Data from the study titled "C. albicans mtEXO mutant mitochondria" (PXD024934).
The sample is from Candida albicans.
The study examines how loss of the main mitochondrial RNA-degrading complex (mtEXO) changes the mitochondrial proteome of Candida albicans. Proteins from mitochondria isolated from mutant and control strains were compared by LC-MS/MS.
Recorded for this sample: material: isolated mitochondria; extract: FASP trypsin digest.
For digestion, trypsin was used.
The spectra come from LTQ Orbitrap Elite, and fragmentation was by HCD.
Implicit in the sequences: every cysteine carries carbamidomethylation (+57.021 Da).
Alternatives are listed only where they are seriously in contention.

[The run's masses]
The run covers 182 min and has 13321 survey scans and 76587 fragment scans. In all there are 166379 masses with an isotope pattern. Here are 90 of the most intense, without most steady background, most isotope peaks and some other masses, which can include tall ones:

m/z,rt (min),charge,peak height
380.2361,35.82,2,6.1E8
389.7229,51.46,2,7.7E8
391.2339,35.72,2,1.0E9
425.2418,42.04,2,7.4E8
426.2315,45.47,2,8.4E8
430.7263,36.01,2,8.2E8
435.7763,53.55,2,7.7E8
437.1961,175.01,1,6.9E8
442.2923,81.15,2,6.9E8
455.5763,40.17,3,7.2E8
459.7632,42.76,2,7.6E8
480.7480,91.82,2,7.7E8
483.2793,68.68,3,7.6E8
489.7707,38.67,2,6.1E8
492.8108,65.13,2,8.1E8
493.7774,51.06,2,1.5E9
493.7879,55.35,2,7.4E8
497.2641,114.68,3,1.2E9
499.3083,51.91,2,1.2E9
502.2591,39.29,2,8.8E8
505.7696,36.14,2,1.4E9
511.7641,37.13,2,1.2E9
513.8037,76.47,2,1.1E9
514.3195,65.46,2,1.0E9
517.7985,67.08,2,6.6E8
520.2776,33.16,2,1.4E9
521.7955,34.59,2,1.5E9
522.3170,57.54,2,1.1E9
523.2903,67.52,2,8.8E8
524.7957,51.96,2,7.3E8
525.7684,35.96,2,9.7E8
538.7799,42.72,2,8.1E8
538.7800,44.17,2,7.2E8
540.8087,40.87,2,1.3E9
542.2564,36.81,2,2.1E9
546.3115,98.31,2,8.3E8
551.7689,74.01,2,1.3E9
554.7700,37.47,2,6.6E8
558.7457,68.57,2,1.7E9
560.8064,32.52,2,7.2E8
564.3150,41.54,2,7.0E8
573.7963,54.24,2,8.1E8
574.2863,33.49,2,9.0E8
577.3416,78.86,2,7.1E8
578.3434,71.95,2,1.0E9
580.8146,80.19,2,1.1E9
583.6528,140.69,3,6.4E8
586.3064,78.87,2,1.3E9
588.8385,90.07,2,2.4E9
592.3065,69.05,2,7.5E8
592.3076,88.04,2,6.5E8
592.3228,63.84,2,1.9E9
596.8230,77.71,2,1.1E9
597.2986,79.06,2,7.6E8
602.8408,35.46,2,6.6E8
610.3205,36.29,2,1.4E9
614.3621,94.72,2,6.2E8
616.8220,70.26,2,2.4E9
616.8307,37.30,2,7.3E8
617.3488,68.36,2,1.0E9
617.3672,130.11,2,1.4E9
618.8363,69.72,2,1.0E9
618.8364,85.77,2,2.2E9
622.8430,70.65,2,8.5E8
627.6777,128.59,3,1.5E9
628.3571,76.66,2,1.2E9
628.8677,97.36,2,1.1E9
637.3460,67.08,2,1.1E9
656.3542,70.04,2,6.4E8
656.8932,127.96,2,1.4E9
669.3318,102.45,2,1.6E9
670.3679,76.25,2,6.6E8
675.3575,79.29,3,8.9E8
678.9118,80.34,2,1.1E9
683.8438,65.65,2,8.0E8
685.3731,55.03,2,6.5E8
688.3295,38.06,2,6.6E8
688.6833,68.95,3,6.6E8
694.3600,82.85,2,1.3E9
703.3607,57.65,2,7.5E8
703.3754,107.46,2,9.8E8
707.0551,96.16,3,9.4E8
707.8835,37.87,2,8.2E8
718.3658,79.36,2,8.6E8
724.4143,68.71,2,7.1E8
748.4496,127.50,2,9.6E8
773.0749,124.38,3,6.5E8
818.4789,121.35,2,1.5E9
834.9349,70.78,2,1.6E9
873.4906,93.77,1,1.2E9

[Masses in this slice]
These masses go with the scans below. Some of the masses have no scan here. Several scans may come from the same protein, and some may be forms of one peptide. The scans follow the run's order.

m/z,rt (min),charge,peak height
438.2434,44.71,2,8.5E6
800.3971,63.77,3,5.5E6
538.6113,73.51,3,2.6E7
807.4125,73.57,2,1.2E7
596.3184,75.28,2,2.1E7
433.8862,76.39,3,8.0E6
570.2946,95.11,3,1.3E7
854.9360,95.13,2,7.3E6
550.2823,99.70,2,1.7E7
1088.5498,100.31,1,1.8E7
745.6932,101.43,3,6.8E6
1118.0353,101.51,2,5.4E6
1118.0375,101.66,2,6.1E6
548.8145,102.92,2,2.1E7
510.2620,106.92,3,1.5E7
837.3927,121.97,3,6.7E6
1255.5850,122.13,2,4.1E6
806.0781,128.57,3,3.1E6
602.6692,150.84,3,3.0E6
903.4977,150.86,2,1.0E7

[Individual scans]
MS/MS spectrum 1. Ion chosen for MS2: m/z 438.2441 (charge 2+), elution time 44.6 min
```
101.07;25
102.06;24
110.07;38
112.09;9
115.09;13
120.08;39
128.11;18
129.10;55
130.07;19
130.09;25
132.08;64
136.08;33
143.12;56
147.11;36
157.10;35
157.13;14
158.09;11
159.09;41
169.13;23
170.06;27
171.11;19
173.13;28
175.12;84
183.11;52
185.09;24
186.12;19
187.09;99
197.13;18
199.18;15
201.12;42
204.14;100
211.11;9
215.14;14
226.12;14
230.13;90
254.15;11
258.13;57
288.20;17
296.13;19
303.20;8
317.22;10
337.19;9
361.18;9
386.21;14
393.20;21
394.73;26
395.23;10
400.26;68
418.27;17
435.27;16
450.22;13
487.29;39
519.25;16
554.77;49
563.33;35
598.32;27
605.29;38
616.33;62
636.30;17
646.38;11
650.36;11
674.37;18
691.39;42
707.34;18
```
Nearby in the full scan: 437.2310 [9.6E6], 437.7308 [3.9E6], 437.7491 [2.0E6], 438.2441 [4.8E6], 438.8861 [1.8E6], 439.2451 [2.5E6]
Shortlist:
1. SPQQFLR (secure, 99%)
Annotation:
```
101.07;25 = imm(Q)
102.06;24 = unassigned
110.07;38 = unassigned
112.09;9 = imm(R-NH3)
115.09;13 = unassigned
120.08;39 = imm(F)
128.11;18 = unassigned
129.10;55 = unassigned
130.07;19 = unassigned
130.09;25 = unassigned
132.08;64 = unassigned
136.08;33 = unassigned
143.12;56 = unassigned
147.11;36 = unassigned
157.10;35 = a2
157.13;14 = unassigned
158.09;11 = y1-NH3
159.09;41 = unassigned
169.13;23 = unassigned
170.06;27 = unassigned
171.11;19 = unassigned
173.13;28 = unassigned
175.12;84 = y1
183.11;52 = unassigned
185.09;24 = b2
186.12;19 = unassigned
187.09;99 = unassigned
197.13;18 = unassigned
199.18;15 = unassigned
201.12;42 = unassigned
204.14;100 = unassigned
211.11;9 = unassigned
215.14;14 = unassigned
226.12;14 = unassigned
230.13;90 = unassigned
254.15;11 = unassigned
258.13;57 = unassigned
288.20;17 = y2
296.13;19 = b3-NH3
303.20;8 = unassigned
317.22;10 = unassigned
337.19;9 = unassigned
361.18;9 = unassigned
386.21;14 = y6-NH3++
393.20;21 = unassigned
394.73;26 = y6++
395.23;10 = unassigned
400.26;68 = unassigned
418.27;17 = unassigned
435.27;16 = y3
450.22;13 = unassigned
487.29;39 = unassigned
519.25;16 = unassigned
554.77;49 = unassigned
563.33;35 = y4
598.32;27 = unassigned
605.29;38 = unassigned
616.33;62 = unassigned
636.30;17 = unassigned
646.38;11 = unassigned
650.36;11 = unassigned
674.37;18 = unassigned
691.39;42 = y5
707.34;18 = unassigned
```

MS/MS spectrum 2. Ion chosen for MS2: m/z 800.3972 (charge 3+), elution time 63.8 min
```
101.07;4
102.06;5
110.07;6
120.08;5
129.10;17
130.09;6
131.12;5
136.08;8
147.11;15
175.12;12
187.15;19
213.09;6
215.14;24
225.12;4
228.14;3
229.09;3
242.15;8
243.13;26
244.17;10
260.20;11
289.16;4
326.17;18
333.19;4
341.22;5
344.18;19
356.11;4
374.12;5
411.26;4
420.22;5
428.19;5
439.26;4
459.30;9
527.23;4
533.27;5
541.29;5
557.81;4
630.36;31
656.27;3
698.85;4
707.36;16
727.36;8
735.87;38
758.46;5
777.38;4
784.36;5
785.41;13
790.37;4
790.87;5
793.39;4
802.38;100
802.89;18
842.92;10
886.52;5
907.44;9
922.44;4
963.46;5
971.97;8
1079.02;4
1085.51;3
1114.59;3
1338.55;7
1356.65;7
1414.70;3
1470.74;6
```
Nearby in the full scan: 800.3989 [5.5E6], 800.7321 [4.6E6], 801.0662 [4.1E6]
Shortlist:
1. IETIEEDVGPSDNNGAKPLSSAR (secure, 99%)
Annotation:
```
101.07;4 = unassigned
102.06;5 = imm(E)
110.07;6 = unassigned
120.08;5 = unassigned
129.10;17 = unassigned
130.09;6 = unassigned
131.12;5 = unassigned
136.08;8 = unassigned
147.11;15 = unassigned
175.12;12 = y1
187.15;19 = unassigned
213.09;6 = unassigned
215.14;24 = a2
225.12;4 = b2-H2O
228.14;3 = unassigned
229.09;3 = NN internal
242.15;8 = unassigned
243.13;26 = b2
244.17;10 = unassigned
260.20;11 = unassigned
289.16;4 = unassigned
326.17;18 = b3-H2O
333.19;4 = y3
341.22;5 = unassigned
344.18;19 = b3
356.11;4 = EED-H2O internal
374.12;5 = EED internal
411.26;4 = unassigned
420.22;5 = y4
428.19;5 = unassigned
439.26;4 = b4-H2O
459.30;9 = unassigned
527.23;4 = unassigned
533.27;5 = unassigned
541.29;5 = unassigned
557.81;4 = y11++
630.36;31 = y6
656.27;3 = unassigned
698.85;4 = y14-NH3++
707.36;16 = y14++
727.36;8 = y15-NH3++
735.87;38 = y15++
758.46;5 = y7
777.38;4 = unassigned
784.36;5 = unassigned
785.41;13 = y16++
790.37;4 = unassigned
790.87;5 = unassigned
793.39;4 = unassigned
802.38;100 = unassigned
802.89;18 = unassigned
842.92;10 = y17++
886.52;5 = y9
907.44;9 = y18++
922.44;4 = unassigned
963.46;5 = y19-NH3++
971.97;8 = y19++
1079.02;4 = y21++
1085.51;3 = unassigned
1114.59;3 = y11
1338.55;7 = unassigned
1356.65;7 = unassigned
1414.70;3 = unassigned
1470.74;6 = y15
```

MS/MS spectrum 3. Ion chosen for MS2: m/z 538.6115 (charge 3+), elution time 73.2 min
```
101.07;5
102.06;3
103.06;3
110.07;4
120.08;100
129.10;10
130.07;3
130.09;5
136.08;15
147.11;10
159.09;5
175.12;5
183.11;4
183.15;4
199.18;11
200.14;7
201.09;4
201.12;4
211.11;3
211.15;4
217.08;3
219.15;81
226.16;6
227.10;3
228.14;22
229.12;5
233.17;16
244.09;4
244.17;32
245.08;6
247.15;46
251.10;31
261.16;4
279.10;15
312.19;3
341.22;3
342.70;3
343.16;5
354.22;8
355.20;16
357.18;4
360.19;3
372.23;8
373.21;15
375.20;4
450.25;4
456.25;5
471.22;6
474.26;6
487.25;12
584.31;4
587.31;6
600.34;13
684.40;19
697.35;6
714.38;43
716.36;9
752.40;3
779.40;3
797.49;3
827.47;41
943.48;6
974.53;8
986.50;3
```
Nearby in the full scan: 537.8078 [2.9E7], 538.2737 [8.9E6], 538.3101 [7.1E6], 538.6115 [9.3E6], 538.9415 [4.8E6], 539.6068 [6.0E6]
Shortlist:
1. ILDEAQNLEHFQR with an M+1 precursor (outside chance, 25%)
2. RAHRSTTLNAM(ox)DPK (outside chance, 20%)
Annotation for the leading candidate:
```
101.07;5 = imm(Q)
102.06;3 = imm(E)
103.06;3 = unassigned
110.07;4 = imm(H)
120.08;100 = imm(F)
129.10;10 = unassigned
130.07;3 = unassigned
130.09;5 = unassigned
136.08;15 = unassigned
147.11;10 = unassigned
159.09;5 = unassigned
175.12;5 = y1
183.11;4 = unassigned
183.15;4 = unassigned
199.18;11 = a2
200.14;7 = unassigned
201.09;4 = unassigned
201.12;4 = unassigned
211.11;3 = unassigned
211.15;4 = unassigned
217.08;3 = unassigned
219.15;81 = unassigned
226.16;6 = unassigned
227.10;3 = unassigned
228.14;22 = unassigned
229.12;5 = unassigned
233.17;16 = unassigned
244.09;4 = unassigned
244.17;32 = unassigned
245.08;6 = unassigned
247.15;46 = unassigned
251.10;31 = unassigned
261.16;4 = unassigned
279.10;15 = unassigned
312.19;3 = unassigned
341.22;3 = unassigned
342.70;3 = unassigned
343.16;5 = unassigned
354.22;8 = unassigned
355.20;16 = unassigned
357.18;4 = unassigned
360.19;3 = unassigned
372.23;8 = unassigned
373.21;15 = unassigned
375.20;4 = unassigned
450.25;4 = y3
456.25;5 = unassigned
471.22;6 = unassigned
474.26;6 = unassigned
487.25;12 = unassigned
584.31;4 = unassigned
587.31;6 = y4
600.34;13 = unassigned
684.40;19 = unassigned
697.35;6 = unassigned
714.38;43 = unassigned
716.36;9 = unassigned
752.40;3 = unassigned
779.40;3 = unassigned
797.49;3 = unassigned
827.47;41 = unassigned
943.48;6 = y7
974.53;8 = unassigned
986.50;3 = unassigned
```

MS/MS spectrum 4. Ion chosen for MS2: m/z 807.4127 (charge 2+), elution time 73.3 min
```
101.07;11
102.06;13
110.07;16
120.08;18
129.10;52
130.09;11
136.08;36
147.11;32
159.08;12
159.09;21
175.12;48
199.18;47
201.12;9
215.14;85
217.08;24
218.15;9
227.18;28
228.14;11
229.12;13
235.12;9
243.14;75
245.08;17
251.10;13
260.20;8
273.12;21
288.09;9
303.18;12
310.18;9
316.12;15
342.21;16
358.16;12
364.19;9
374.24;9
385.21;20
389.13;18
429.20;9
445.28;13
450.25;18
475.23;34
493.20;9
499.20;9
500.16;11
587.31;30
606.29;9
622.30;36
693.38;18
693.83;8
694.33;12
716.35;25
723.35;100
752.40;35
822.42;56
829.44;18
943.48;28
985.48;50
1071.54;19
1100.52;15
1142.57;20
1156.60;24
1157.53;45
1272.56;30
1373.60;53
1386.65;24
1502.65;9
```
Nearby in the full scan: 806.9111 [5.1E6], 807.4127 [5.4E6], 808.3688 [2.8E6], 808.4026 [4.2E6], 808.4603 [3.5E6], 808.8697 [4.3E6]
Shortlist:
1. ILDEAQNLEHFQR with an M+1 precursor (secure, 99%)
Annotation:
```
101.07;11 = imm(Q)
102.06;13 = imm(E)
110.07;16 = imm(H)
120.08;18 = imm(F)
129.10;52 = unassigned
130.09;11 = unassigned
136.08;36 = unassigned
147.11;32 = unassigned
159.08;12 = unassigned
159.09;21 = unassigned
175.12;48 = y1
199.18;47 = a2
201.12;9 = unassigned
215.14;85 = unassigned
217.08;24 = unassigned
218.15;9 = unassigned
227.18;28 = b2
228.14;11 = unassigned
229.12;13 = unassigned
235.12;9 = unassigned
243.14;75 = unassigned
245.08;17 = unassigned
251.10;13 = unassigned
260.20;8 = unassigned
273.12;21 = unassigned
288.09;9 = unassigned
303.18;12 = y2
310.18;9 = unassigned
316.12;15 = DEA internal
342.21;16 = b3
358.16;12 = LDE internal
364.19;9 = unassigned
374.24;9 = unassigned
385.21;20 = unassigned
389.13;18 = unassigned
429.20;9 = LDEA internal
445.28;13 = unassigned
450.25;18 = y3
475.23;34 = unassigned
493.20;9 = unassigned
499.20;9 = unassigned
500.16;11 = unassigned
587.31;30 = y4
606.29;9 = unassigned
622.30;36 = unassigned
693.38;18 = unassigned
693.83;8 = y11++
694.33;12 = y11++ 13C
716.35;25 = y5
723.35;100 = unassigned
752.40;35 = unassigned
822.42;56 = unassigned
829.44;18 = y6
943.48;28 = y7
985.48;50 = unassigned
1071.54;19 = y8
1100.52;15 = unassigned
1142.57;20 = y9
1156.60;24 = unassigned
1157.53;45 = unassigned
1272.56;30 = unassigned
1373.60;53 = unassigned
1386.65;24 = y11
1502.65;9 = unassigned
```

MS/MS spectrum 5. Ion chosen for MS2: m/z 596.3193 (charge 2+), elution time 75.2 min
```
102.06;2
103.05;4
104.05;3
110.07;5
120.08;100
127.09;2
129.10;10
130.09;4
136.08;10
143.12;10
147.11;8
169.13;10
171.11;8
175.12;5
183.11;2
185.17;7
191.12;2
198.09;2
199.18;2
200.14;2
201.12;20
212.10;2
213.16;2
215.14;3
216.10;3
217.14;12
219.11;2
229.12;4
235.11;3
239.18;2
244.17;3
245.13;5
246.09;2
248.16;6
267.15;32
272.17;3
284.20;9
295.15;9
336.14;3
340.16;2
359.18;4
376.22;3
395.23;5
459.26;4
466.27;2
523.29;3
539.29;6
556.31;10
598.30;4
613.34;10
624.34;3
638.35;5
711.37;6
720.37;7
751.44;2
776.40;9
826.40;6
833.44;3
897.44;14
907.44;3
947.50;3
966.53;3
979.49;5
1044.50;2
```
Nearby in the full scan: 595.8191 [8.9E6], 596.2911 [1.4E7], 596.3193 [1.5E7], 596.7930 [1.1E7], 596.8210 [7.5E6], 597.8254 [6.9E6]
Shortlist:
1. GILMYGPPGTGK with an M+1 precursor (probable, 90%)
Annotation:
```
102.06;2 = unassigned
103.05;4 = unassigned
104.05;3 = imm(M)
110.07;5 = unassigned
120.08;100 = unassigned
127.09;2 = unassigned
129.10;10 = y1-H2O
130.09;4 = y1-NH3
136.08;10 = imm(Y)
143.12;10 = a2
147.11;8 = y1
169.13;10 = unassigned
171.11;8 = b2
175.12;5 = unassigned
183.11;2 = unassigned
185.17;7 = unassigned
191.12;2 = unassigned
198.09;2 = GTG-H2O internal
199.18;2 = unassigned
200.14;2 = unassigned
201.12;20 = unassigned
212.10;2 = unassigned
213.16;2 = unassigned
215.14;3 = unassigned
216.10;3 = GTG internal
217.14;12 = unassigned
219.11;2 = unassigned
229.12;4 = unassigned
235.11;3 = unassigned
239.18;2 = unassigned
244.17;3 = unassigned
245.13;5 = unassigned
246.09;2 = unassigned
248.16;6 = unassigned
267.15;32 = unassigned
272.17;3 = unassigned
284.20;9 = b3
295.15;9 = unassigned
336.14;3 = unassigned
340.16;2 = unassigned
359.18;4 = unassigned
376.22;3 = unassigned
395.23;5 = unassigned
459.26;4 = y5
466.27;2 = unassigned
523.29;3 = unassigned
539.29;6 = y6-NH3
556.31;10 = y6
598.30;4 = unassigned
613.34;10 = y7
624.34;3 = unassigned
638.35;5 = unassigned
711.37;6 = unassigned
720.37;7 = unassigned
751.44;2 = unassigned
776.40;9 = y8
826.40;6 = unassigned
833.44;3 = unassigned
897.44;14 = unassigned
907.44;3 = y9
947.50;3 = unassigned
966.53;3 = unassigned
979.49;5 = unassigned
1044.50;2 = unassigned
```
Further peaks fit a co-eluting peptide: FFADSTGAFTK (2+), giving y2 248.16, b2 295.15, y3 395.23, y4 466.27, y5 523.29, y6 624.34, y7 711.37, y8 826.40, y9 897.44

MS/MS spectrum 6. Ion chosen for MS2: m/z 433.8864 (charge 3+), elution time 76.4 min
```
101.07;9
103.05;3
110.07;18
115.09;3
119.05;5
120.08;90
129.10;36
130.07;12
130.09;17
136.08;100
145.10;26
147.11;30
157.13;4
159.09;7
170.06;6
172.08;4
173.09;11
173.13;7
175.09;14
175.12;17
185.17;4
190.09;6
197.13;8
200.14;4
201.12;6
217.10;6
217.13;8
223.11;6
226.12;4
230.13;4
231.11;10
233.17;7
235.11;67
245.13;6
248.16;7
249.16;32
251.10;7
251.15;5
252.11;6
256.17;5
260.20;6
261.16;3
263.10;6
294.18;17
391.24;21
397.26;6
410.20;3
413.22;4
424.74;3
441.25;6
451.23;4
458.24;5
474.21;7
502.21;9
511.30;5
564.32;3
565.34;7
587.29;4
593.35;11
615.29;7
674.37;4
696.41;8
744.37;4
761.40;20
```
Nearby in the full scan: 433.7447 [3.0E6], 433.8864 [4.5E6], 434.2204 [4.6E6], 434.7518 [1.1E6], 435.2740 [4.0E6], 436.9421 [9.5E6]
Shortlist:
1. DFYISYNHLK (secure, 99%)
Annotation:
```
101.07;9 = unassigned
103.05;3 = unassigned
110.07;18 = imm(H)
115.09;3 = unassigned
119.05;5 = unassigned
120.08;90 = imm(F)
129.10;36 = y1-H2O
130.07;12 = unassigned
130.09;17 = y1-NH3
136.08;100 = imm(Y)
145.10;26 = unassigned
147.11;30 = y1
157.13;4 = unassigned
159.09;7 = unassigned
170.06;6 = unassigned
172.08;4 = unassigned
173.09;11 = unassigned
173.13;7 = IS-CO internal
175.09;14 = unassigned
175.12;17 = unassigned
185.17;4 = unassigned
190.09;6 = unassigned
197.13;8 = unassigned
200.14;4 = unassigned
201.12;6 = IS internal
217.10;6 = unassigned
217.13;8 = unassigned
223.11;6 = SY-CO internal
226.12;4 = unassigned
230.13;4 = unassigned
231.11;10 = unassigned
233.17;7 = unassigned
235.11;67 = a2
245.13;6 = unassigned
248.16;7 = unassigned
249.16;32 = unassigned
251.10;7 = SY internal
251.15;5 = HL internal
252.11;6 = NH internal
256.17;5 = unassigned
260.20;6 = y2
261.16;3 = unassigned
263.10;6 = b2
294.18;17 = unassigned
391.24;21 = unassigned
397.26;6 = y3
410.20;3 = unassigned
413.22;4 = unassigned
424.74;3 = unassigned
441.25;6 = unassigned
451.23;4 = unassigned
458.24;5 = unassigned
474.21;7 = unassigned
502.21;9 = SYNH internal
511.30;5 = y4
564.32;3 = unassigned
565.34;7 = unassigned
587.29;4 = unassigned
593.35;11 = unassigned
615.29;7 = unassigned
674.37;4 = y5
696.41;8 = unassigned
744.37;4 = y6-NH3
761.40;20 = y6
```

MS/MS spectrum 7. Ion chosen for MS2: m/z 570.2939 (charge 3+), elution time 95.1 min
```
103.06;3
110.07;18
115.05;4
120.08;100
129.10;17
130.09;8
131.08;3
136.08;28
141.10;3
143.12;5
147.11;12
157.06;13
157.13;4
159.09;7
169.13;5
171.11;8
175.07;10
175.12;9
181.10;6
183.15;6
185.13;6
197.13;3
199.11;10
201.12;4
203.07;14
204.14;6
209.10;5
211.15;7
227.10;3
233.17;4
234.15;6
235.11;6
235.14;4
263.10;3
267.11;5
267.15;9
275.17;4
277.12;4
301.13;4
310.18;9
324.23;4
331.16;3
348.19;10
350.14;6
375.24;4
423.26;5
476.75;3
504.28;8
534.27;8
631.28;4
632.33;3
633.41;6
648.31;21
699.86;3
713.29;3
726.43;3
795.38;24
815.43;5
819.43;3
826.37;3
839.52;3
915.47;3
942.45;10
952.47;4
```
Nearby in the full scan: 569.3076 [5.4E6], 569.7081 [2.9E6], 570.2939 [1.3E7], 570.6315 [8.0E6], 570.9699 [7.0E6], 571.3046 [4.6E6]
Shortlist:
1. LPFHSEDYSPLLYK (probable, 90%)
Annotation:
```
103.06;3 = unassigned
110.07;18 = imm(H)
115.05;4 = unassigned
120.08;100 = imm(F)
129.10;17 = y1-H2O
130.09;8 = y1-NH3
131.08;3 = unassigned
136.08;28 = imm(Y)
141.10;3 = unassigned
143.12;5 = unassigned
147.11;12 = y1
157.06;13 = unassigned
157.13;4 = unassigned
159.09;7 = unassigned
169.13;5 = unassigned
171.11;8 = unassigned
175.07;10 = unassigned
175.12;9 = unassigned
181.10;6 = unassigned
183.15;6 = a2
185.13;6 = unassigned
197.13;3 = unassigned
199.11;10 = unassigned
201.12;4 = unassigned
203.07;14 = unassigned
204.14;6 = unassigned
209.10;5 = unassigned
211.15;7 = b2
227.10;3 = unassigned
233.17;4 = unassigned
234.15;6 = unassigned
235.11;6 = unassigned
235.14;4 = unassigned
263.10;3 = unassigned
267.11;5 = unassigned
267.15;9 = unassigned
275.17;4 = unassigned
277.12;4 = unassigned
301.13;4 = unassigned
310.18;9 = y2
324.23;4 = PLL internal
331.16;3 = unassigned
348.19;10 = unassigned
350.14;6 = unassigned
375.24;4 = unassigned
423.26;5 = y3
476.75;3 = unassigned
504.28;8 = unassigned
534.27;8 = unassigned
631.28;4 = unassigned
632.33;3 = unassigned
633.41;6 = y5
648.31;21 = unassigned
699.86;3 = unassigned
713.29;3 = PFHSED internal
726.43;3 = unassigned
795.38;24 = unassigned
815.43;5 = unassigned
819.43;3 = unassigned
826.37;3 = b7
839.52;3 = unassigned
915.47;3 = unassigned
942.45;10 = unassigned
952.47;4 = unassigned
```

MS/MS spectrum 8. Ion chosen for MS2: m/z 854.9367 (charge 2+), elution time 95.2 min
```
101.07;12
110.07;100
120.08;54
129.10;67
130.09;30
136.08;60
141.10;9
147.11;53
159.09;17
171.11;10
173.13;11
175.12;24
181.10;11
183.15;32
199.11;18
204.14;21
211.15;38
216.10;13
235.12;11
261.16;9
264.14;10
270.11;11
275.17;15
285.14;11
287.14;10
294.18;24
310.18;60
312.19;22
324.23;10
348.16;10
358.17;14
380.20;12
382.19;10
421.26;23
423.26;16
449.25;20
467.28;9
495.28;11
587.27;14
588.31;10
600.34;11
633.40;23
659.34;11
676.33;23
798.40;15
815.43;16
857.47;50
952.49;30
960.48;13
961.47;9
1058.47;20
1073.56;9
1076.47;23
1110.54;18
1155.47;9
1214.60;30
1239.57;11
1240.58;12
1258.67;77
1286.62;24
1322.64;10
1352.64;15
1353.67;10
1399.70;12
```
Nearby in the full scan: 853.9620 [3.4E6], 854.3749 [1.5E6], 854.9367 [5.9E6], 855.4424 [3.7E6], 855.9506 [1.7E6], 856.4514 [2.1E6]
The same neutral mass as scan 7, in a different charge state and at about the same time. The peaks in common include scan 7's b2, y1, y2, y3 and y5.
Shortlist:
1. LPFHSEDYSPLLYK (secure, 99%)
Annotation:
```
101.07;12 = unassigned
110.07;100 = imm(H)
120.08;54 = imm(F)
129.10;67 = y1-H2O
130.09;30 = y1-NH3
136.08;60 = imm(Y)
141.10;9 = unassigned
147.11;53 = y1
159.09;17 = unassigned
171.11;10 = unassigned
173.13;11 = unassigned
175.12;24 = unassigned
181.10;11 = unassigned
183.15;32 = a2
199.11;18 = unassigned
204.14;21 = unassigned
211.15;38 = b2
216.10;13 = unassigned
235.12;11 = unassigned
261.16;9 = unassigned
264.14;10 = unassigned
270.11;11 = unassigned
275.17;15 = unassigned
285.14;11 = FH internal
287.14;10 = unassigned
294.18;24 = unassigned
310.18;60 = y2
312.19;22 = unassigned
324.23;10 = PLL internal
348.16;10 = YSP internal
358.17;14 = unassigned
380.20;12 = unassigned
382.19;10 = PFH internal
421.26;23 = unassigned
423.26;16 = y3
449.25;20 = unassigned
467.28;9 = unassigned
495.28;11 = unassigned
587.27;14 = b10++
588.31;10 = unassigned
600.34;11 = unassigned
633.40;23 = y5
659.34;11 = unassigned
676.33;23 = y11++
798.40;15 = y13++
815.43;16 = unassigned
857.47;50 = unassigned
952.49;30 = unassigned
960.48;13 = unassigned
961.47;9 = unassigned
1058.47;20 = b9-H2O
1073.56;9 = unassigned
1076.47;23 = b9
1110.54;18 = y9-NH3
1155.47;9 = unassigned
1214.60;30 = y10
1239.57;11 = unassigned
1240.58;12 = unassigned
1258.67;77 = unassigned
1286.62;24 = b11
1322.64;10 = unassigned
1352.64;15 = unassigned
1353.67;10 = unassigned
1399.70;12 = b12
```

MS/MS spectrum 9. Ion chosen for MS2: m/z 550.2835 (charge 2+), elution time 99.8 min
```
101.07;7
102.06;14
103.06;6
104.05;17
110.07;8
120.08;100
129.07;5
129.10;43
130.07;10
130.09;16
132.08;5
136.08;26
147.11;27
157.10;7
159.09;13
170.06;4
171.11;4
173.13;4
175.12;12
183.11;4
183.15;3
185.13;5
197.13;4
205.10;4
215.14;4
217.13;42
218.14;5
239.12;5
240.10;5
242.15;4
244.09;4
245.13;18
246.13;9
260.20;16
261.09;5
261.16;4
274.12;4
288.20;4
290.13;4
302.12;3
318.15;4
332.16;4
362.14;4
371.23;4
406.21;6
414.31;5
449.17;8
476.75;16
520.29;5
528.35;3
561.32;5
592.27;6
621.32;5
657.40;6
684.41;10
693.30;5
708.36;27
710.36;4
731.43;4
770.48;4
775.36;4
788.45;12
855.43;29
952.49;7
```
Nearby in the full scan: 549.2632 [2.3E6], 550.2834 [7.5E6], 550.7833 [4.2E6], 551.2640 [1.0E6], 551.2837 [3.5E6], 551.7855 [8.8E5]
Shortlist:
1. FPFSTMEIK (secure, 99%)
Annotation:
```
101.07;7 = unassigned
102.06;14 = imm(E)
103.06;6 = unassigned
104.05;17 = imm(M)
110.07;8 = unassigned
120.08;100 = imm(F)
129.07;5 = unassigned
129.10;43 = y1-H2O
130.07;10 = unassigned
130.09;16 = y1-NH3
132.08;5 = unassigned
136.08;26 = unassigned
147.11;27 = y1
157.10;7 = unassigned
159.09;13 = unassigned
170.06;4 = unassigned
171.11;4 = unassigned
173.13;4 = unassigned
175.12;12 = unassigned
183.11;4 = unassigned
183.15;3 = unassigned
185.13;5 = unassigned
197.13;4 = unassigned
205.10;4 = unassigned
215.14;4 = unassigned
217.13;42 = a2
218.14;5 = unassigned
239.12;5 = unassigned
240.10;5 = unassigned
242.15;4 = unassigned
244.09;4 = unassigned
245.13;18 = b2
246.13;9 = unassigned
260.20;16 = y2
261.09;5 = ME internal
261.16;4 = unassigned
274.12;4 = unassigned
288.20;4 = unassigned
290.13;4 = unassigned
302.12;3 = unassigned
318.15;4 = unassigned
332.16;4 = PFS internal
362.14;4 = TME internal
371.23;4 = y3-H2O
406.21;6 = unassigned
414.31;5 = unassigned
449.17;8 = STME internal
476.75;16 = y8++
520.29;5 = y4
528.35;3 = unassigned
561.32;5 = unassigned
592.27;6 = unassigned
621.32;5 = unassigned
657.40;6 = unassigned
684.41;10 = unassigned
693.30;5 = PFSTME internal
708.36;27 = y6
710.36;4 = unassigned
731.43;4 = unassigned
770.48;4 = unassigned
775.36;4 = unassigned
788.45;12 = unassigned
855.43;29 = y7
952.49;7 = y8
```

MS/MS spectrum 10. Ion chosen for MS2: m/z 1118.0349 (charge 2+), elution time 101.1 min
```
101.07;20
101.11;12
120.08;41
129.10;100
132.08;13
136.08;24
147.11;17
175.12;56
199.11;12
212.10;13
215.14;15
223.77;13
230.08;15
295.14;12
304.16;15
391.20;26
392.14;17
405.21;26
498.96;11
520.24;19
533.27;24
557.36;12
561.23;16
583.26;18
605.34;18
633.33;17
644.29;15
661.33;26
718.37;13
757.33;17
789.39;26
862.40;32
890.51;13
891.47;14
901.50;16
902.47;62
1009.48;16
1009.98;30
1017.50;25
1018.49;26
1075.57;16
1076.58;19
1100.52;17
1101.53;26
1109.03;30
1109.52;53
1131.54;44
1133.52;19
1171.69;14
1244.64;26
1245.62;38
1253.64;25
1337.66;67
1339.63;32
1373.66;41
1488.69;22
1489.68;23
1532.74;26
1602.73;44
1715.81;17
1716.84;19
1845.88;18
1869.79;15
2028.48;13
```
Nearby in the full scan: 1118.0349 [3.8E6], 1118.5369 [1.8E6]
Shortlist:
1. KFDELNDELNDLQQQTER (secure, 99%)
Annotation:
```
101.07;20 = imm(Q)
101.11;12 = a1
120.08;41 = imm(F)
129.10;100 = unassigned
132.08;13 = unassigned
136.08;24 = unassigned
147.11;17 = unassigned
175.12;56 = y1
199.11;12 = unassigned
212.10;13 = unassigned
215.14;15 = unassigned
223.77;13 = unassigned
230.08;15 = ND internal
295.14;12 = unassigned
304.16;15 = y2
391.20;26 = b3
392.14;17 = FDE internal
405.21;26 = y3
498.96;11 = unassigned
520.24;19 = b4
533.27;24 = y4
557.36;12 = unassigned
561.23;16 = unassigned
583.26;18 = unassigned
605.34;18 = unassigned
633.33;17 = b5
644.29;15 = y5-NH3
661.33;26 = y5
718.37;13 = unassigned
757.33;17 = unassigned
789.39;26 = y6
862.40;32 = b7
890.51;13 = unassigned
891.47;14 = unassigned
901.50;16 = unassigned
902.47;62 = y7
1009.48;16 = unassigned
1009.98;30 = unassigned
1017.50;25 = y8
1018.49;26 = unassigned
1075.57;16 = unassigned
1076.58;19 = unassigned
1100.52;17 = unassigned
1101.53;26 = unassigned
1109.03;30 = precursor-H2O++
1109.52;53 = precursor-NH3++
1131.54;44 = y9
1133.52;19 = unassigned
1171.69;14 = unassigned
1244.64;26 = y10
1245.62;38 = unassigned
1253.64;25 = unassigned
1337.66;67 = unassigned
1339.63;32 = unassigned
1373.66;41 = y11
1488.69;22 = y12
1489.68;23 = y12 13C
1532.74;26 = unassigned
1602.73;44 = y13
1715.81;17 = y14
1716.84;19 = unassigned
1845.88;18 = unassigned
1869.79;15 = unassigned
2028.48;13 = unassigned
```

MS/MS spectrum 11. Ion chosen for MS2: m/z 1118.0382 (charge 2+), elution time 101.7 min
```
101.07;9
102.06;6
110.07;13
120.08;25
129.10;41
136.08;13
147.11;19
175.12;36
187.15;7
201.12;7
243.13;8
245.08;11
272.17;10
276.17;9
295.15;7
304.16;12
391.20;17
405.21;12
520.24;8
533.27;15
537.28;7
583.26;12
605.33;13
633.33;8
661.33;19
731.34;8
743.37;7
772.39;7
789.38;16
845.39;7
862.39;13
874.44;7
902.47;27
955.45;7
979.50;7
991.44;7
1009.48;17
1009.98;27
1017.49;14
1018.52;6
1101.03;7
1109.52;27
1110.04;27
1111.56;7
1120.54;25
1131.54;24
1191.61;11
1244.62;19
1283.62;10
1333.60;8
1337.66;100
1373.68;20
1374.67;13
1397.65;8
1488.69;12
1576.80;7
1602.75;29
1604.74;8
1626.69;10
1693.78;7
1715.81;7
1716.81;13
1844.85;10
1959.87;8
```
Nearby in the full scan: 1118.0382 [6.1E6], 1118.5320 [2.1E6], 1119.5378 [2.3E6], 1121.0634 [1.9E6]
Same precursor as scan 10. The peaks in common include scan 10's y7, y8, y9, y10, y11, y12, y13 and y14.
Shortlist:
1. KFDELNDELNDLQQQTER (secure, 99%)
Annotation:
```
101.07;9 = imm(Q)
102.06;6 = imm(E)
110.07;13 = unassigned
120.08;25 = imm(F)
129.10;41 = unassigned
136.08;13 = unassigned
147.11;19 = unassigned
175.12;36 = y1
187.15;7 = unassigned
201.12;7 = unassigned
243.13;8 = EL internal
245.08;11 = DE internal
272.17;10 = unassigned
276.17;9 = b2
295.15;7 = unassigned
304.16;12 = y2
391.20;17 = b3
405.21;12 = y3
520.24;8 = b4
533.27;15 = y4
537.28;7 = unassigned
583.26;12 = unassigned
605.33;13 = a5
633.33;8 = b5
661.33;19 = y5
731.34;8 = unassigned
743.37;7 = unassigned
772.39;7 = unassigned
789.38;16 = y6
845.39;7 = unassigned
862.39;13 = b7
874.44;7 = unassigned
902.47;27 = y7
955.45;7 = unassigned
979.50;7 = unassigned
991.44;7 = b8
1009.48;17 = unassigned
1009.98;27 = unassigned
1017.49;14 = y8
1018.52;6 = unassigned
1101.03;7 = unassigned
1109.52;27 = precursor-NH3++
1110.04;27 = unassigned
1111.56;7 = unassigned
1120.54;25 = unassigned
1131.54;24 = y9
1191.61;11 = unassigned
1244.62;19 = y10
1283.62;10 = unassigned
1333.60;8 = b11
1337.66;100 = unassigned
1373.68;20 = y11
1374.67;13 = unassigned
1397.65;8 = unassigned
1488.69;12 = y12
1576.80;7 = unassigned
1602.75;29 = y13
1604.74;8 = unassigned
1626.69;10 = unassigned
1693.78;7 = unassigned
1715.81;7 = y14
1716.81;13 = y14 13C
1844.85;10 = y15
1959.87;8 = y16
```

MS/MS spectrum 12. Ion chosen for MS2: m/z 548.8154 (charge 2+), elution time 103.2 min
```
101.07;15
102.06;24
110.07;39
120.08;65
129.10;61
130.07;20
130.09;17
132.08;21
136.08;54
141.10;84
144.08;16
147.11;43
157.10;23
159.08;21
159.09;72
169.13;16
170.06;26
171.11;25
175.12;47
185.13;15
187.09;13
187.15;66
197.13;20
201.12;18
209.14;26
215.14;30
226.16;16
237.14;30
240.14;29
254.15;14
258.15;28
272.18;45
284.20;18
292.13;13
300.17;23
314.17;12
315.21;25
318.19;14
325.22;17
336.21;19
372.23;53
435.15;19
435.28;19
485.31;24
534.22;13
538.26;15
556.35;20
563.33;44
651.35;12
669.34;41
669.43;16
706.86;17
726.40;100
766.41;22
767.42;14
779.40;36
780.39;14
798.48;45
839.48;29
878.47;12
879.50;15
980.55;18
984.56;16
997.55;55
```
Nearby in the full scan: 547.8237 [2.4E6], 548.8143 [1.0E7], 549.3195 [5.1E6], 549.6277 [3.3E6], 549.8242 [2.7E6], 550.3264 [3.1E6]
Shortlist:
1. VGTLYQFLR (secure, 99%)
Annotation:
```
101.07;15 = imm(Q)
102.06;24 = unassigned
110.07;39 = unassigned
120.08;65 = imm(F)
129.10;61 = a2
130.07;20 = unassigned
130.09;17 = unassigned
132.08;21 = unassigned
136.08;54 = imm(Y)
141.10;84 = unassigned
144.08;16 = unassigned
147.11;43 = unassigned
157.10;23 = b2
159.08;21 = unassigned
159.09;72 = unassigned
169.13;16 = unassigned
170.06;26 = unassigned
171.11;25 = unassigned
175.12;47 = y1
185.13;15 = unassigned
187.09;13 = unassigned
187.15;66 = unassigned
197.13;20 = unassigned
201.12;18 = unassigned
209.14;26 = unassigned
215.14;30 = unassigned
226.16;16 = unassigned
237.14;30 = unassigned
240.14;29 = b3-H2O
254.15;14 = unassigned
258.15;28 = b3
272.18;45 = unassigned
284.20;18 = unassigned
292.13;13 = unassigned
300.17;23 = unassigned
314.17;12 = unassigned
315.21;25 = unassigned
318.19;14 = unassigned
325.22;17 = unassigned
336.21;19 = unassigned
372.23;53 = unassigned
435.15;19 = unassigned
435.28;19 = y3
485.31;24 = unassigned
534.22;13 = unassigned
538.26;15 = unassigned
556.35;20 = unassigned
563.33;44 = y4
651.35;12 = unassigned
669.34;41 = unassigned
669.43;16 = unassigned
706.86;17 = unassigned
726.40;100 = y5
766.41;22 = unassigned
767.42;14 = unassigned
779.40;36 = unassigned
780.39;14 = unassigned
798.48;45 = unassigned
839.48;29 = y6
878.47;12 = unassigned
879.50;15 = unassigned
980.55;18 = unassigned
984.56;16 = unassigned
997.55;55 = y8
```

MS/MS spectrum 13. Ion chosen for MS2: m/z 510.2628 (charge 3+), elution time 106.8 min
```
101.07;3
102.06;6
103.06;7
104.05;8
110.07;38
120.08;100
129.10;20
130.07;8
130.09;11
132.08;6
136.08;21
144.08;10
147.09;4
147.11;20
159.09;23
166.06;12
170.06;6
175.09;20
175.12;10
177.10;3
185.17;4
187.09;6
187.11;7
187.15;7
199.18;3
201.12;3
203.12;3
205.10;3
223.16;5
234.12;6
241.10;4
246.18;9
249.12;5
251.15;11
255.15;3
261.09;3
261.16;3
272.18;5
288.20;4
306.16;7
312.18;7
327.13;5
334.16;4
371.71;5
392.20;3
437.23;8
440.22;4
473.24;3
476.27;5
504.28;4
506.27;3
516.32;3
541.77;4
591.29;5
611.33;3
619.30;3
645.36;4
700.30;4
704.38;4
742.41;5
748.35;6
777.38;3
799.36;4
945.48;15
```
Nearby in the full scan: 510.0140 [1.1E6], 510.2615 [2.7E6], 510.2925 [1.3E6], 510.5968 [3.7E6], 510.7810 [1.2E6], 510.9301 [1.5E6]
Shortlist:
1. FWIHPDNLMEVK (secure, 98%)
Annotation:
```
101.07;3 = unassigned
102.06;6 = imm(E)
103.06;7 = unassigned
104.05;8 = imm(M)
110.07;38 = imm(H)
120.08;100 = imm(F)
129.10;20 = y1-H2O
130.07;8 = unassigned
130.09;11 = y1-NH3
132.08;6 = unassigned
136.08;21 = unassigned
144.08;10 = unassigned
147.09;4 = unassigned
147.11;20 = y1
159.09;23 = imm(W)
166.06;12 = unassigned
170.06;6 = unassigned
175.09;20 = unassigned
175.12;10 = unassigned
177.10;3 = unassigned
185.17;4 = unassigned
187.09;6 = unassigned
187.11;7 = unassigned
187.15;7 = unassigned
199.18;3 = unassigned
201.12;3 = unassigned
203.12;3 = unassigned
205.10;3 = unassigned
223.16;5 = IH-CO internal
234.12;6 = unassigned
241.10;4 = unassigned
246.18;9 = y2
249.12;5 = unassigned
251.15;11 = IH internal
255.15;3 = unassigned
261.09;3 = ME internal
261.16;3 = unassigned
272.18;5 = unassigned
288.20;4 = unassigned
306.16;7 = a2
312.18;7 = unassigned
327.13;5 = PDN internal
334.16;4 = b2
371.71;5 = unassigned
392.20;3 = unassigned
437.23;8 = WIH internal
440.22;4 = PDNL internal
473.24;3 = y8++
476.27;5 = unassigned
504.28;4 = unassigned
506.27;3 = y4
516.32;3 = unassigned
541.77;4 = y9++
591.29;5 = unassigned
611.33;3 = unassigned
619.30;3 = unassigned
645.36;4 = unassigned
700.30;4 = PDNLME internal
704.38;4 = unassigned
742.41;5 = unassigned
748.35;6 = unassigned
777.38;3 = unassigned
799.36;4 = unassigned
945.48;15 = y8
```

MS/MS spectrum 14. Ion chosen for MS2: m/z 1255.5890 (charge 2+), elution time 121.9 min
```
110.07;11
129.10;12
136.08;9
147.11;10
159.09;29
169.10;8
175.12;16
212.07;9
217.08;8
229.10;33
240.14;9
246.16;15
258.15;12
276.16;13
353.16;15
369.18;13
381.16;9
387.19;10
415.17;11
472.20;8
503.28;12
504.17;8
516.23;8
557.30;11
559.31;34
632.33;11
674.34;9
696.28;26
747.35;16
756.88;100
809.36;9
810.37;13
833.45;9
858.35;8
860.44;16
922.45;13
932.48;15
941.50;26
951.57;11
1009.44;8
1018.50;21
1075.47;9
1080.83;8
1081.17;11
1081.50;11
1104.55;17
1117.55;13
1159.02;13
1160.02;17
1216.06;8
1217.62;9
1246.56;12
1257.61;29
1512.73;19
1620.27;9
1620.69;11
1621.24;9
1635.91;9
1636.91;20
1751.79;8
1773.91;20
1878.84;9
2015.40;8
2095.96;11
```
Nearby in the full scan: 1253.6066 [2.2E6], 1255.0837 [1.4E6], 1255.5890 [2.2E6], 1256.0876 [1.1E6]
Shortlist:
1. NNWTDKDEQNFVSALDENLEK with an M+1 precursor (uncertain, 55%)
2. NNWTDKDEQN(deam)FVSALDENLEK (outside chance, 30%)
3. NNWTDKDEQ(deam)NFVSALDENLEK (outside chance, 15%)
Annotation for the leading candidate:
```
110.07;11 = unassigned
129.10;12 = y1-H2O
136.08;9 = unassigned
147.11;10 = y1
159.09;29 = imm(W)
169.10;8 = unassigned
175.12;16 = unassigned
212.07;9 = b2-NH3
217.08;8 = unassigned
229.10;33 = b2
240.14;9 = unassigned
246.16;15 = unassigned
258.15;12 = y2-H2O
276.16;13 = y2
353.16;15 = unassigned
369.18;13 = unassigned
381.16;9 = unassigned
387.19;10 = SALD internal
415.17;11 = b3
472.20;8 = LDEN internal
503.28;12 = y4
504.17;8 = unassigned
516.23;8 = b4
557.30;11 = unassigned
559.31;34 = unassigned
632.33;11 = y5
674.34;9 = unassigned
696.28;26 = unassigned
747.35;16 = y6
756.88;100 = unassigned
809.36;9 = unassigned
810.37;13 = unassigned
833.45;9 = unassigned
858.35;8 = unassigned
860.44;16 = y7
922.45;13 = unassigned
932.48;15 = unassigned
941.50;26 = unassigned
951.57;11 = unassigned
1009.44;8 = unassigned
1018.50;21 = y9
1075.47;9 = unassigned
1080.83;8 = unassigned
1081.17;11 = unassigned
1081.50;11 = unassigned
1104.55;17 = unassigned
1117.55;13 = y10
1159.02;13 = unassigned
1160.02;17 = unassigned
1216.06;8 = unassigned
1217.62;9 = unassigned
1246.56;12 = precursor-NH3++
1257.61;29 = unassigned
1512.73;19 = unassigned
1620.27;9 = unassigned
1620.69;11 = unassigned
1621.24;9 = unassigned
1635.91;9 = unassigned
1636.91;20 = unassigned
1751.79;8 = unassigned
1773.91;20 = unassigned
1878.84;9 = unassigned
2015.40;8 = unassigned
2095.96;11 = unassigned
```

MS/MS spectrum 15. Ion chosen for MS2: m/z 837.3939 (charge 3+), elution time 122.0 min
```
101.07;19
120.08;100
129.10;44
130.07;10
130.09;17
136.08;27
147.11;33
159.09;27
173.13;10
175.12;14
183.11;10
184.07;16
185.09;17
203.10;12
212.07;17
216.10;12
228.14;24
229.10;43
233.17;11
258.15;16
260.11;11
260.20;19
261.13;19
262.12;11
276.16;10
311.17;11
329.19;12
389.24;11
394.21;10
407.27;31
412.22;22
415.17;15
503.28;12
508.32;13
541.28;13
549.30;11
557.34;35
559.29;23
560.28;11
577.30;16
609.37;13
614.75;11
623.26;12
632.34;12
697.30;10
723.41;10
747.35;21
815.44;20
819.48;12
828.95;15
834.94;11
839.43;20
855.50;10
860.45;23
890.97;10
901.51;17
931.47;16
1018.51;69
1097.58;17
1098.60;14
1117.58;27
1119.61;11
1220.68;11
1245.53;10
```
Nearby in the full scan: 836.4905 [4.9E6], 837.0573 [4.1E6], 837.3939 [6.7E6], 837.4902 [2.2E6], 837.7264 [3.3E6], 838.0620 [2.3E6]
Shortlist:
1. NNWTDKDEQNFVSALDENLEK with an M+1 precursor (secure, 99%)
Annotation:
```
101.07;19 = imm(Q)
120.08;100 = imm(F)
129.10;44 = y1-H2O
130.07;10 = y2-NH3++
130.09;17 = y1-NH3
136.08;27 = unassigned
147.11;33 = y1
159.09;27 = imm(W)
173.13;10 = unassigned
175.12;14 = unassigned
183.11;10 = unassigned
184.07;16 = unassigned
185.09;17 = unassigned
203.10;12 = unassigned
212.07;17 = b2-NH3
216.10;12 = unassigned
228.14;24 = NL internal
229.10;43 = b2
233.17;11 = unassigned
258.15;16 = y2-H2O
260.11;11 = unassigned
260.20;19 = unassigned
261.13;19 = unassigned
262.12;11 = unassigned
276.16;10 = y2
311.17;11 = unassigned
329.19;12 = unassigned
389.24;11 = y3
394.21;10 = unassigned
407.27;31 = unassigned
412.22;22 = unassigned
415.17;15 = b3
503.28;12 = y4
508.32;13 = unassigned
541.28;13 = unassigned
549.30;11 = unassigned
557.34;35 = unassigned
559.29;23 = y10++
560.28;11 = unassigned
577.30;16 = unassigned
609.37;13 = unassigned
614.75;11 = b10-NH3++
623.26;12 = b10++
632.34;12 = y5
697.30;10 = unassigned
723.41;10 = unassigned
747.35;21 = y6
815.44;20 = unassigned
819.48;12 = unassigned
828.95;15 = unassigned
834.94;11 = unassigned
839.43;20 = unassigned
855.50;10 = unassigned
860.45;23 = y7
890.97;10 = unassigned
901.51;17 = unassigned
931.47;16 = y8
1018.51;69 = y9
1097.58;17 = unassigned
1098.60;14 = unassigned
1117.58;27 = y10
1119.61;11 = unassigned
1220.68;11 = unassigned
1245.53;10 = b10
```

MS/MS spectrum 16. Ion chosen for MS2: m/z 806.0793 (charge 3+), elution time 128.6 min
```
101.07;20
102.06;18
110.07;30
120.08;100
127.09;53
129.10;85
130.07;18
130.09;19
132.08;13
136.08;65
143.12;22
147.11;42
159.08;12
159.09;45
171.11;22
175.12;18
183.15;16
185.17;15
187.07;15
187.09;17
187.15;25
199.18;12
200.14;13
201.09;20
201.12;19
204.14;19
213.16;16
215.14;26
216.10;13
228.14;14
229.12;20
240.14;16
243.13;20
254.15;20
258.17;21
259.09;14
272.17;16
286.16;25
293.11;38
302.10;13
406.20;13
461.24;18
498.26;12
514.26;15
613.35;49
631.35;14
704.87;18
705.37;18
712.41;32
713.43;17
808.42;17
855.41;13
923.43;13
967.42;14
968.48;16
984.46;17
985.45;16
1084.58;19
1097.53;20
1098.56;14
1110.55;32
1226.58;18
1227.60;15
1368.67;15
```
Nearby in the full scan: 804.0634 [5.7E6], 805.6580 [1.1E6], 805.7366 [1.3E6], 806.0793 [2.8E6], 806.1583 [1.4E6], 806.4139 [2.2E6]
Shortlist: none found

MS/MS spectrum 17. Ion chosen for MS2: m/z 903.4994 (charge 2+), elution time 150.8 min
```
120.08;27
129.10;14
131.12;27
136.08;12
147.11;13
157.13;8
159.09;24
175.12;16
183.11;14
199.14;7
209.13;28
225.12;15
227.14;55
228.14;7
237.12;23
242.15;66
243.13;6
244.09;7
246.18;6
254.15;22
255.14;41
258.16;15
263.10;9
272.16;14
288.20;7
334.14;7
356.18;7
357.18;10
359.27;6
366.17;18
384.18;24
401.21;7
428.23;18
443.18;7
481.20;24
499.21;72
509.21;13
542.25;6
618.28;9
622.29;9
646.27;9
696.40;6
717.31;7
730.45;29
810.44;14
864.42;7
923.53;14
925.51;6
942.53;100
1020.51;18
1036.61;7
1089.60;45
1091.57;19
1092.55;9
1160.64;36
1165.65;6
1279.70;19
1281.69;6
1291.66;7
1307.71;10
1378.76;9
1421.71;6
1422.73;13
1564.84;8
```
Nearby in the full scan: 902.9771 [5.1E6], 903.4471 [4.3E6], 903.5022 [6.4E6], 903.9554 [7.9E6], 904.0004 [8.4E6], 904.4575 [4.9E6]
Shortlist:
1. LQWVNELINSSYLVK (secure, 99%)
Annotation:
```
120.08;27 = unassigned
129.10;14 = y1-H2O
131.12;27 = unassigned
136.08;12 = imm(Y)
147.11;13 = y1
157.13;8 = unassigned
159.09;24 = imm(W)
175.12;16 = unassigned
183.11;14 = unassigned
199.14;7 = unassigned
209.13;28 = unassigned
225.12;15 = b2-NH3
227.14;55 = unassigned
228.14;7 = unassigned
237.12;23 = unassigned
242.15;66 = b2
243.13;6 = unassigned
244.09;7 = unassigned
246.18;6 = y2
254.15;22 = unassigned
255.14;41 = unassigned
258.16;15 = unassigned
263.10;9 = unassigned
272.16;14 = unassigned
288.20;7 = unassigned
334.14;7 = unassigned
356.18;7 = unassigned
357.18;10 = NEL internal
359.27;6 = y3
366.17;18 = unassigned
384.18;24 = unassigned
401.21;7 = unassigned
428.23;18 = b3
443.18;7 = unassigned
481.20;24 = unassigned
499.21;72 = unassigned
509.21;13 = unassigned
542.25;6 = unassigned
618.28;9 = unassigned
622.29;9 = unassigned
646.27;9 = unassigned
696.40;6 = y6
717.31;7 = unassigned
730.45;29 = unassigned
810.44;14 = y7
864.42;7 = unassigned
923.53;14 = y8
925.51;6 = unassigned
942.53;100 = unassigned
1020.51;18 = unassigned
1036.61;7 = y9
1089.60;45 = unassigned
1091.57;19 = unassigned
1092.55;9 = unassigned
1160.64;36 = unassigned
1165.65;6 = y10
1279.70;19 = y11
1281.69;6 = unassigned
1291.66;7 = unassigned
1307.71;10 = unassigned
1378.76;9 = y12
1421.71;6 = unassigned
1422.73;13 = unassigned
1564.84;8 = y13
```

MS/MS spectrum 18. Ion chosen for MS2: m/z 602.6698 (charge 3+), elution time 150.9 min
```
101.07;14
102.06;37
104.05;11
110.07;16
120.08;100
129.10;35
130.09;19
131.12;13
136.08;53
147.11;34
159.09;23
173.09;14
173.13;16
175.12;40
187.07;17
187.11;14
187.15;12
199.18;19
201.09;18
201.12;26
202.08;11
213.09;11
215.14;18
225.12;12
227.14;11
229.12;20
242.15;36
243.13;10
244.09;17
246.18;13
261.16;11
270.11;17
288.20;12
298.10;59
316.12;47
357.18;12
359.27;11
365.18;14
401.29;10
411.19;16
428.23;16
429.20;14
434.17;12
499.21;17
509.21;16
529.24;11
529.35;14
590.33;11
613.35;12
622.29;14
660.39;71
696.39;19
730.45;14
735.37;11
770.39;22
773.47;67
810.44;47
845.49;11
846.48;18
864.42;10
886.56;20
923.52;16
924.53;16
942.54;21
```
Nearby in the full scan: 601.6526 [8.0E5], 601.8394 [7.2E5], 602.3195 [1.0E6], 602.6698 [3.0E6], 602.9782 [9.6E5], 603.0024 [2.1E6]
Same neutral mass as scan 17, at another charge and at about the same time. The peaks in common include that scan's b2, b3, y1, y2, y3, y6, y7 and y8.
Shortlist:
1. LQWVNELINSSYLVK (secure, 99%)
Annotation:
```
101.07;14 = imm(Q)
102.06;37 = imm(E)
104.05;11 = unassigned
110.07;16 = unassigned
120.08;100 = unassigned
129.10;35 = y1-H2O
130.09;19 = y1-NH3
131.12;13 = unassigned
136.08;53 = imm(Y)
147.11;34 = y1
159.09;23 = imm(W)
173.09;14 = unassigned
173.13;16 = unassigned
175.12;40 = unassigned
187.07;17 = unassigned
187.11;14 = unassigned
187.15;12 = unassigned
199.18;19 = unassigned
201.09;18 = unassigned
201.12;26 = unassigned
202.08;11 = unassigned
213.09;11 = unassigned
215.14;18 = unassigned
225.12;12 = b2-NH3
227.14;11 = unassigned
229.12;20 = unassigned
242.15;36 = b2
243.13;10 = unassigned
244.09;17 = unassigned
246.18;13 = y2
261.16;11 = unassigned
270.11;17 = unassigned
288.20;12 = unassigned
298.10;59 = unassigned
316.12;47 = unassigned
357.18;12 = NEL internal
359.27;11 = y3
365.18;14 = unassigned
401.29;10 = unassigned
411.19;16 = unassigned
428.23;16 = b3
429.20;14 = unassigned
434.17;12 = unassigned
499.21;17 = unassigned
509.21;16 = unassigned
529.24;11 = WVNE internal
529.35;14 = unassigned
590.33;11 = unassigned
613.35;12 = unassigned
622.29;14 = unassigned
660.39;71 = unassigned
696.39;19 = y6
730.45;14 = unassigned
735.37;11 = unassigned
770.39;22 = b6
773.47;67 = unassigned
810.44;47 = y7
845.49;11 = unassigned
846.48;18 = unassigned
864.42;10 = unassigned
886.56;20 = unassigned
923.52;16 = y8
924.53;16 = y8 13C
942.54;21 = unassigned
```

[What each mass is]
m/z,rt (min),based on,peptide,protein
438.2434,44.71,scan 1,SPQQFLR,VTC3
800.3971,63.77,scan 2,IETIEEDVGPSDNNGAKPLSSAR,VTC3
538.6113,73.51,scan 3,ILDEAQNLEHFQR with an M+1 precursor (only a guess),"VTC3, if the peptide is right"
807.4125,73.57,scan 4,ILDEAQNLEHFQR with an M+1 precursor,VTC3
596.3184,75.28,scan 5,GILMYGPPGTGK with an M+1 precursor,-
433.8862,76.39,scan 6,DFYISYNHLK,VTC3
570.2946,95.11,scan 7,LPFHSEDYSPLLYK,VTC3
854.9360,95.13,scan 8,LPFHSEDYSPLLYK,VTC3
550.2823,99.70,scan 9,FPFSTMEIK,VTC3
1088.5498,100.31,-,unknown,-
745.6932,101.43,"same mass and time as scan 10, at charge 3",KFDELNDELNDLQQQTER,VTC3
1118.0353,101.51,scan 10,KFDELNDELNDLQQQTER,VTC3
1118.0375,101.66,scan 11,KFDELNDELNDLQQQTER,VTC3
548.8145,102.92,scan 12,VGTLYQFLR,VTC3
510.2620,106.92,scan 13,FWIHPDNLMEVK,VTC3
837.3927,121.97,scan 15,NNWTDKDEQNFVSALDENLEK with an M+1 precursor,VTC3
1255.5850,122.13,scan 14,NNWTDKDEQNFVSALDENLEK with an M+1 precursor (uncertain),VTC3
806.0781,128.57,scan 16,unknown,-
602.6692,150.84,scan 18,LQWVNELINSSYLVK,VTC3
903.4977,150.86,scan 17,LQWVNELINSSYLVK,VTC3

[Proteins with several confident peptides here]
- Scans 1, 2, 4, 6, 7, 8, 9, 10, 11, 12, 13, 14, 15, 17 and 18: 11 peptides of Vacuolar transporter chaperone (VTC3, A0A1D8PSJ6). These scans cover residues 17-26, 37-57, 65-82, 98-110, 143-165, 194-205, 407-413, 420-428, 440-454 and 556-578 of its 784 residues. Scan 3 may belong here too.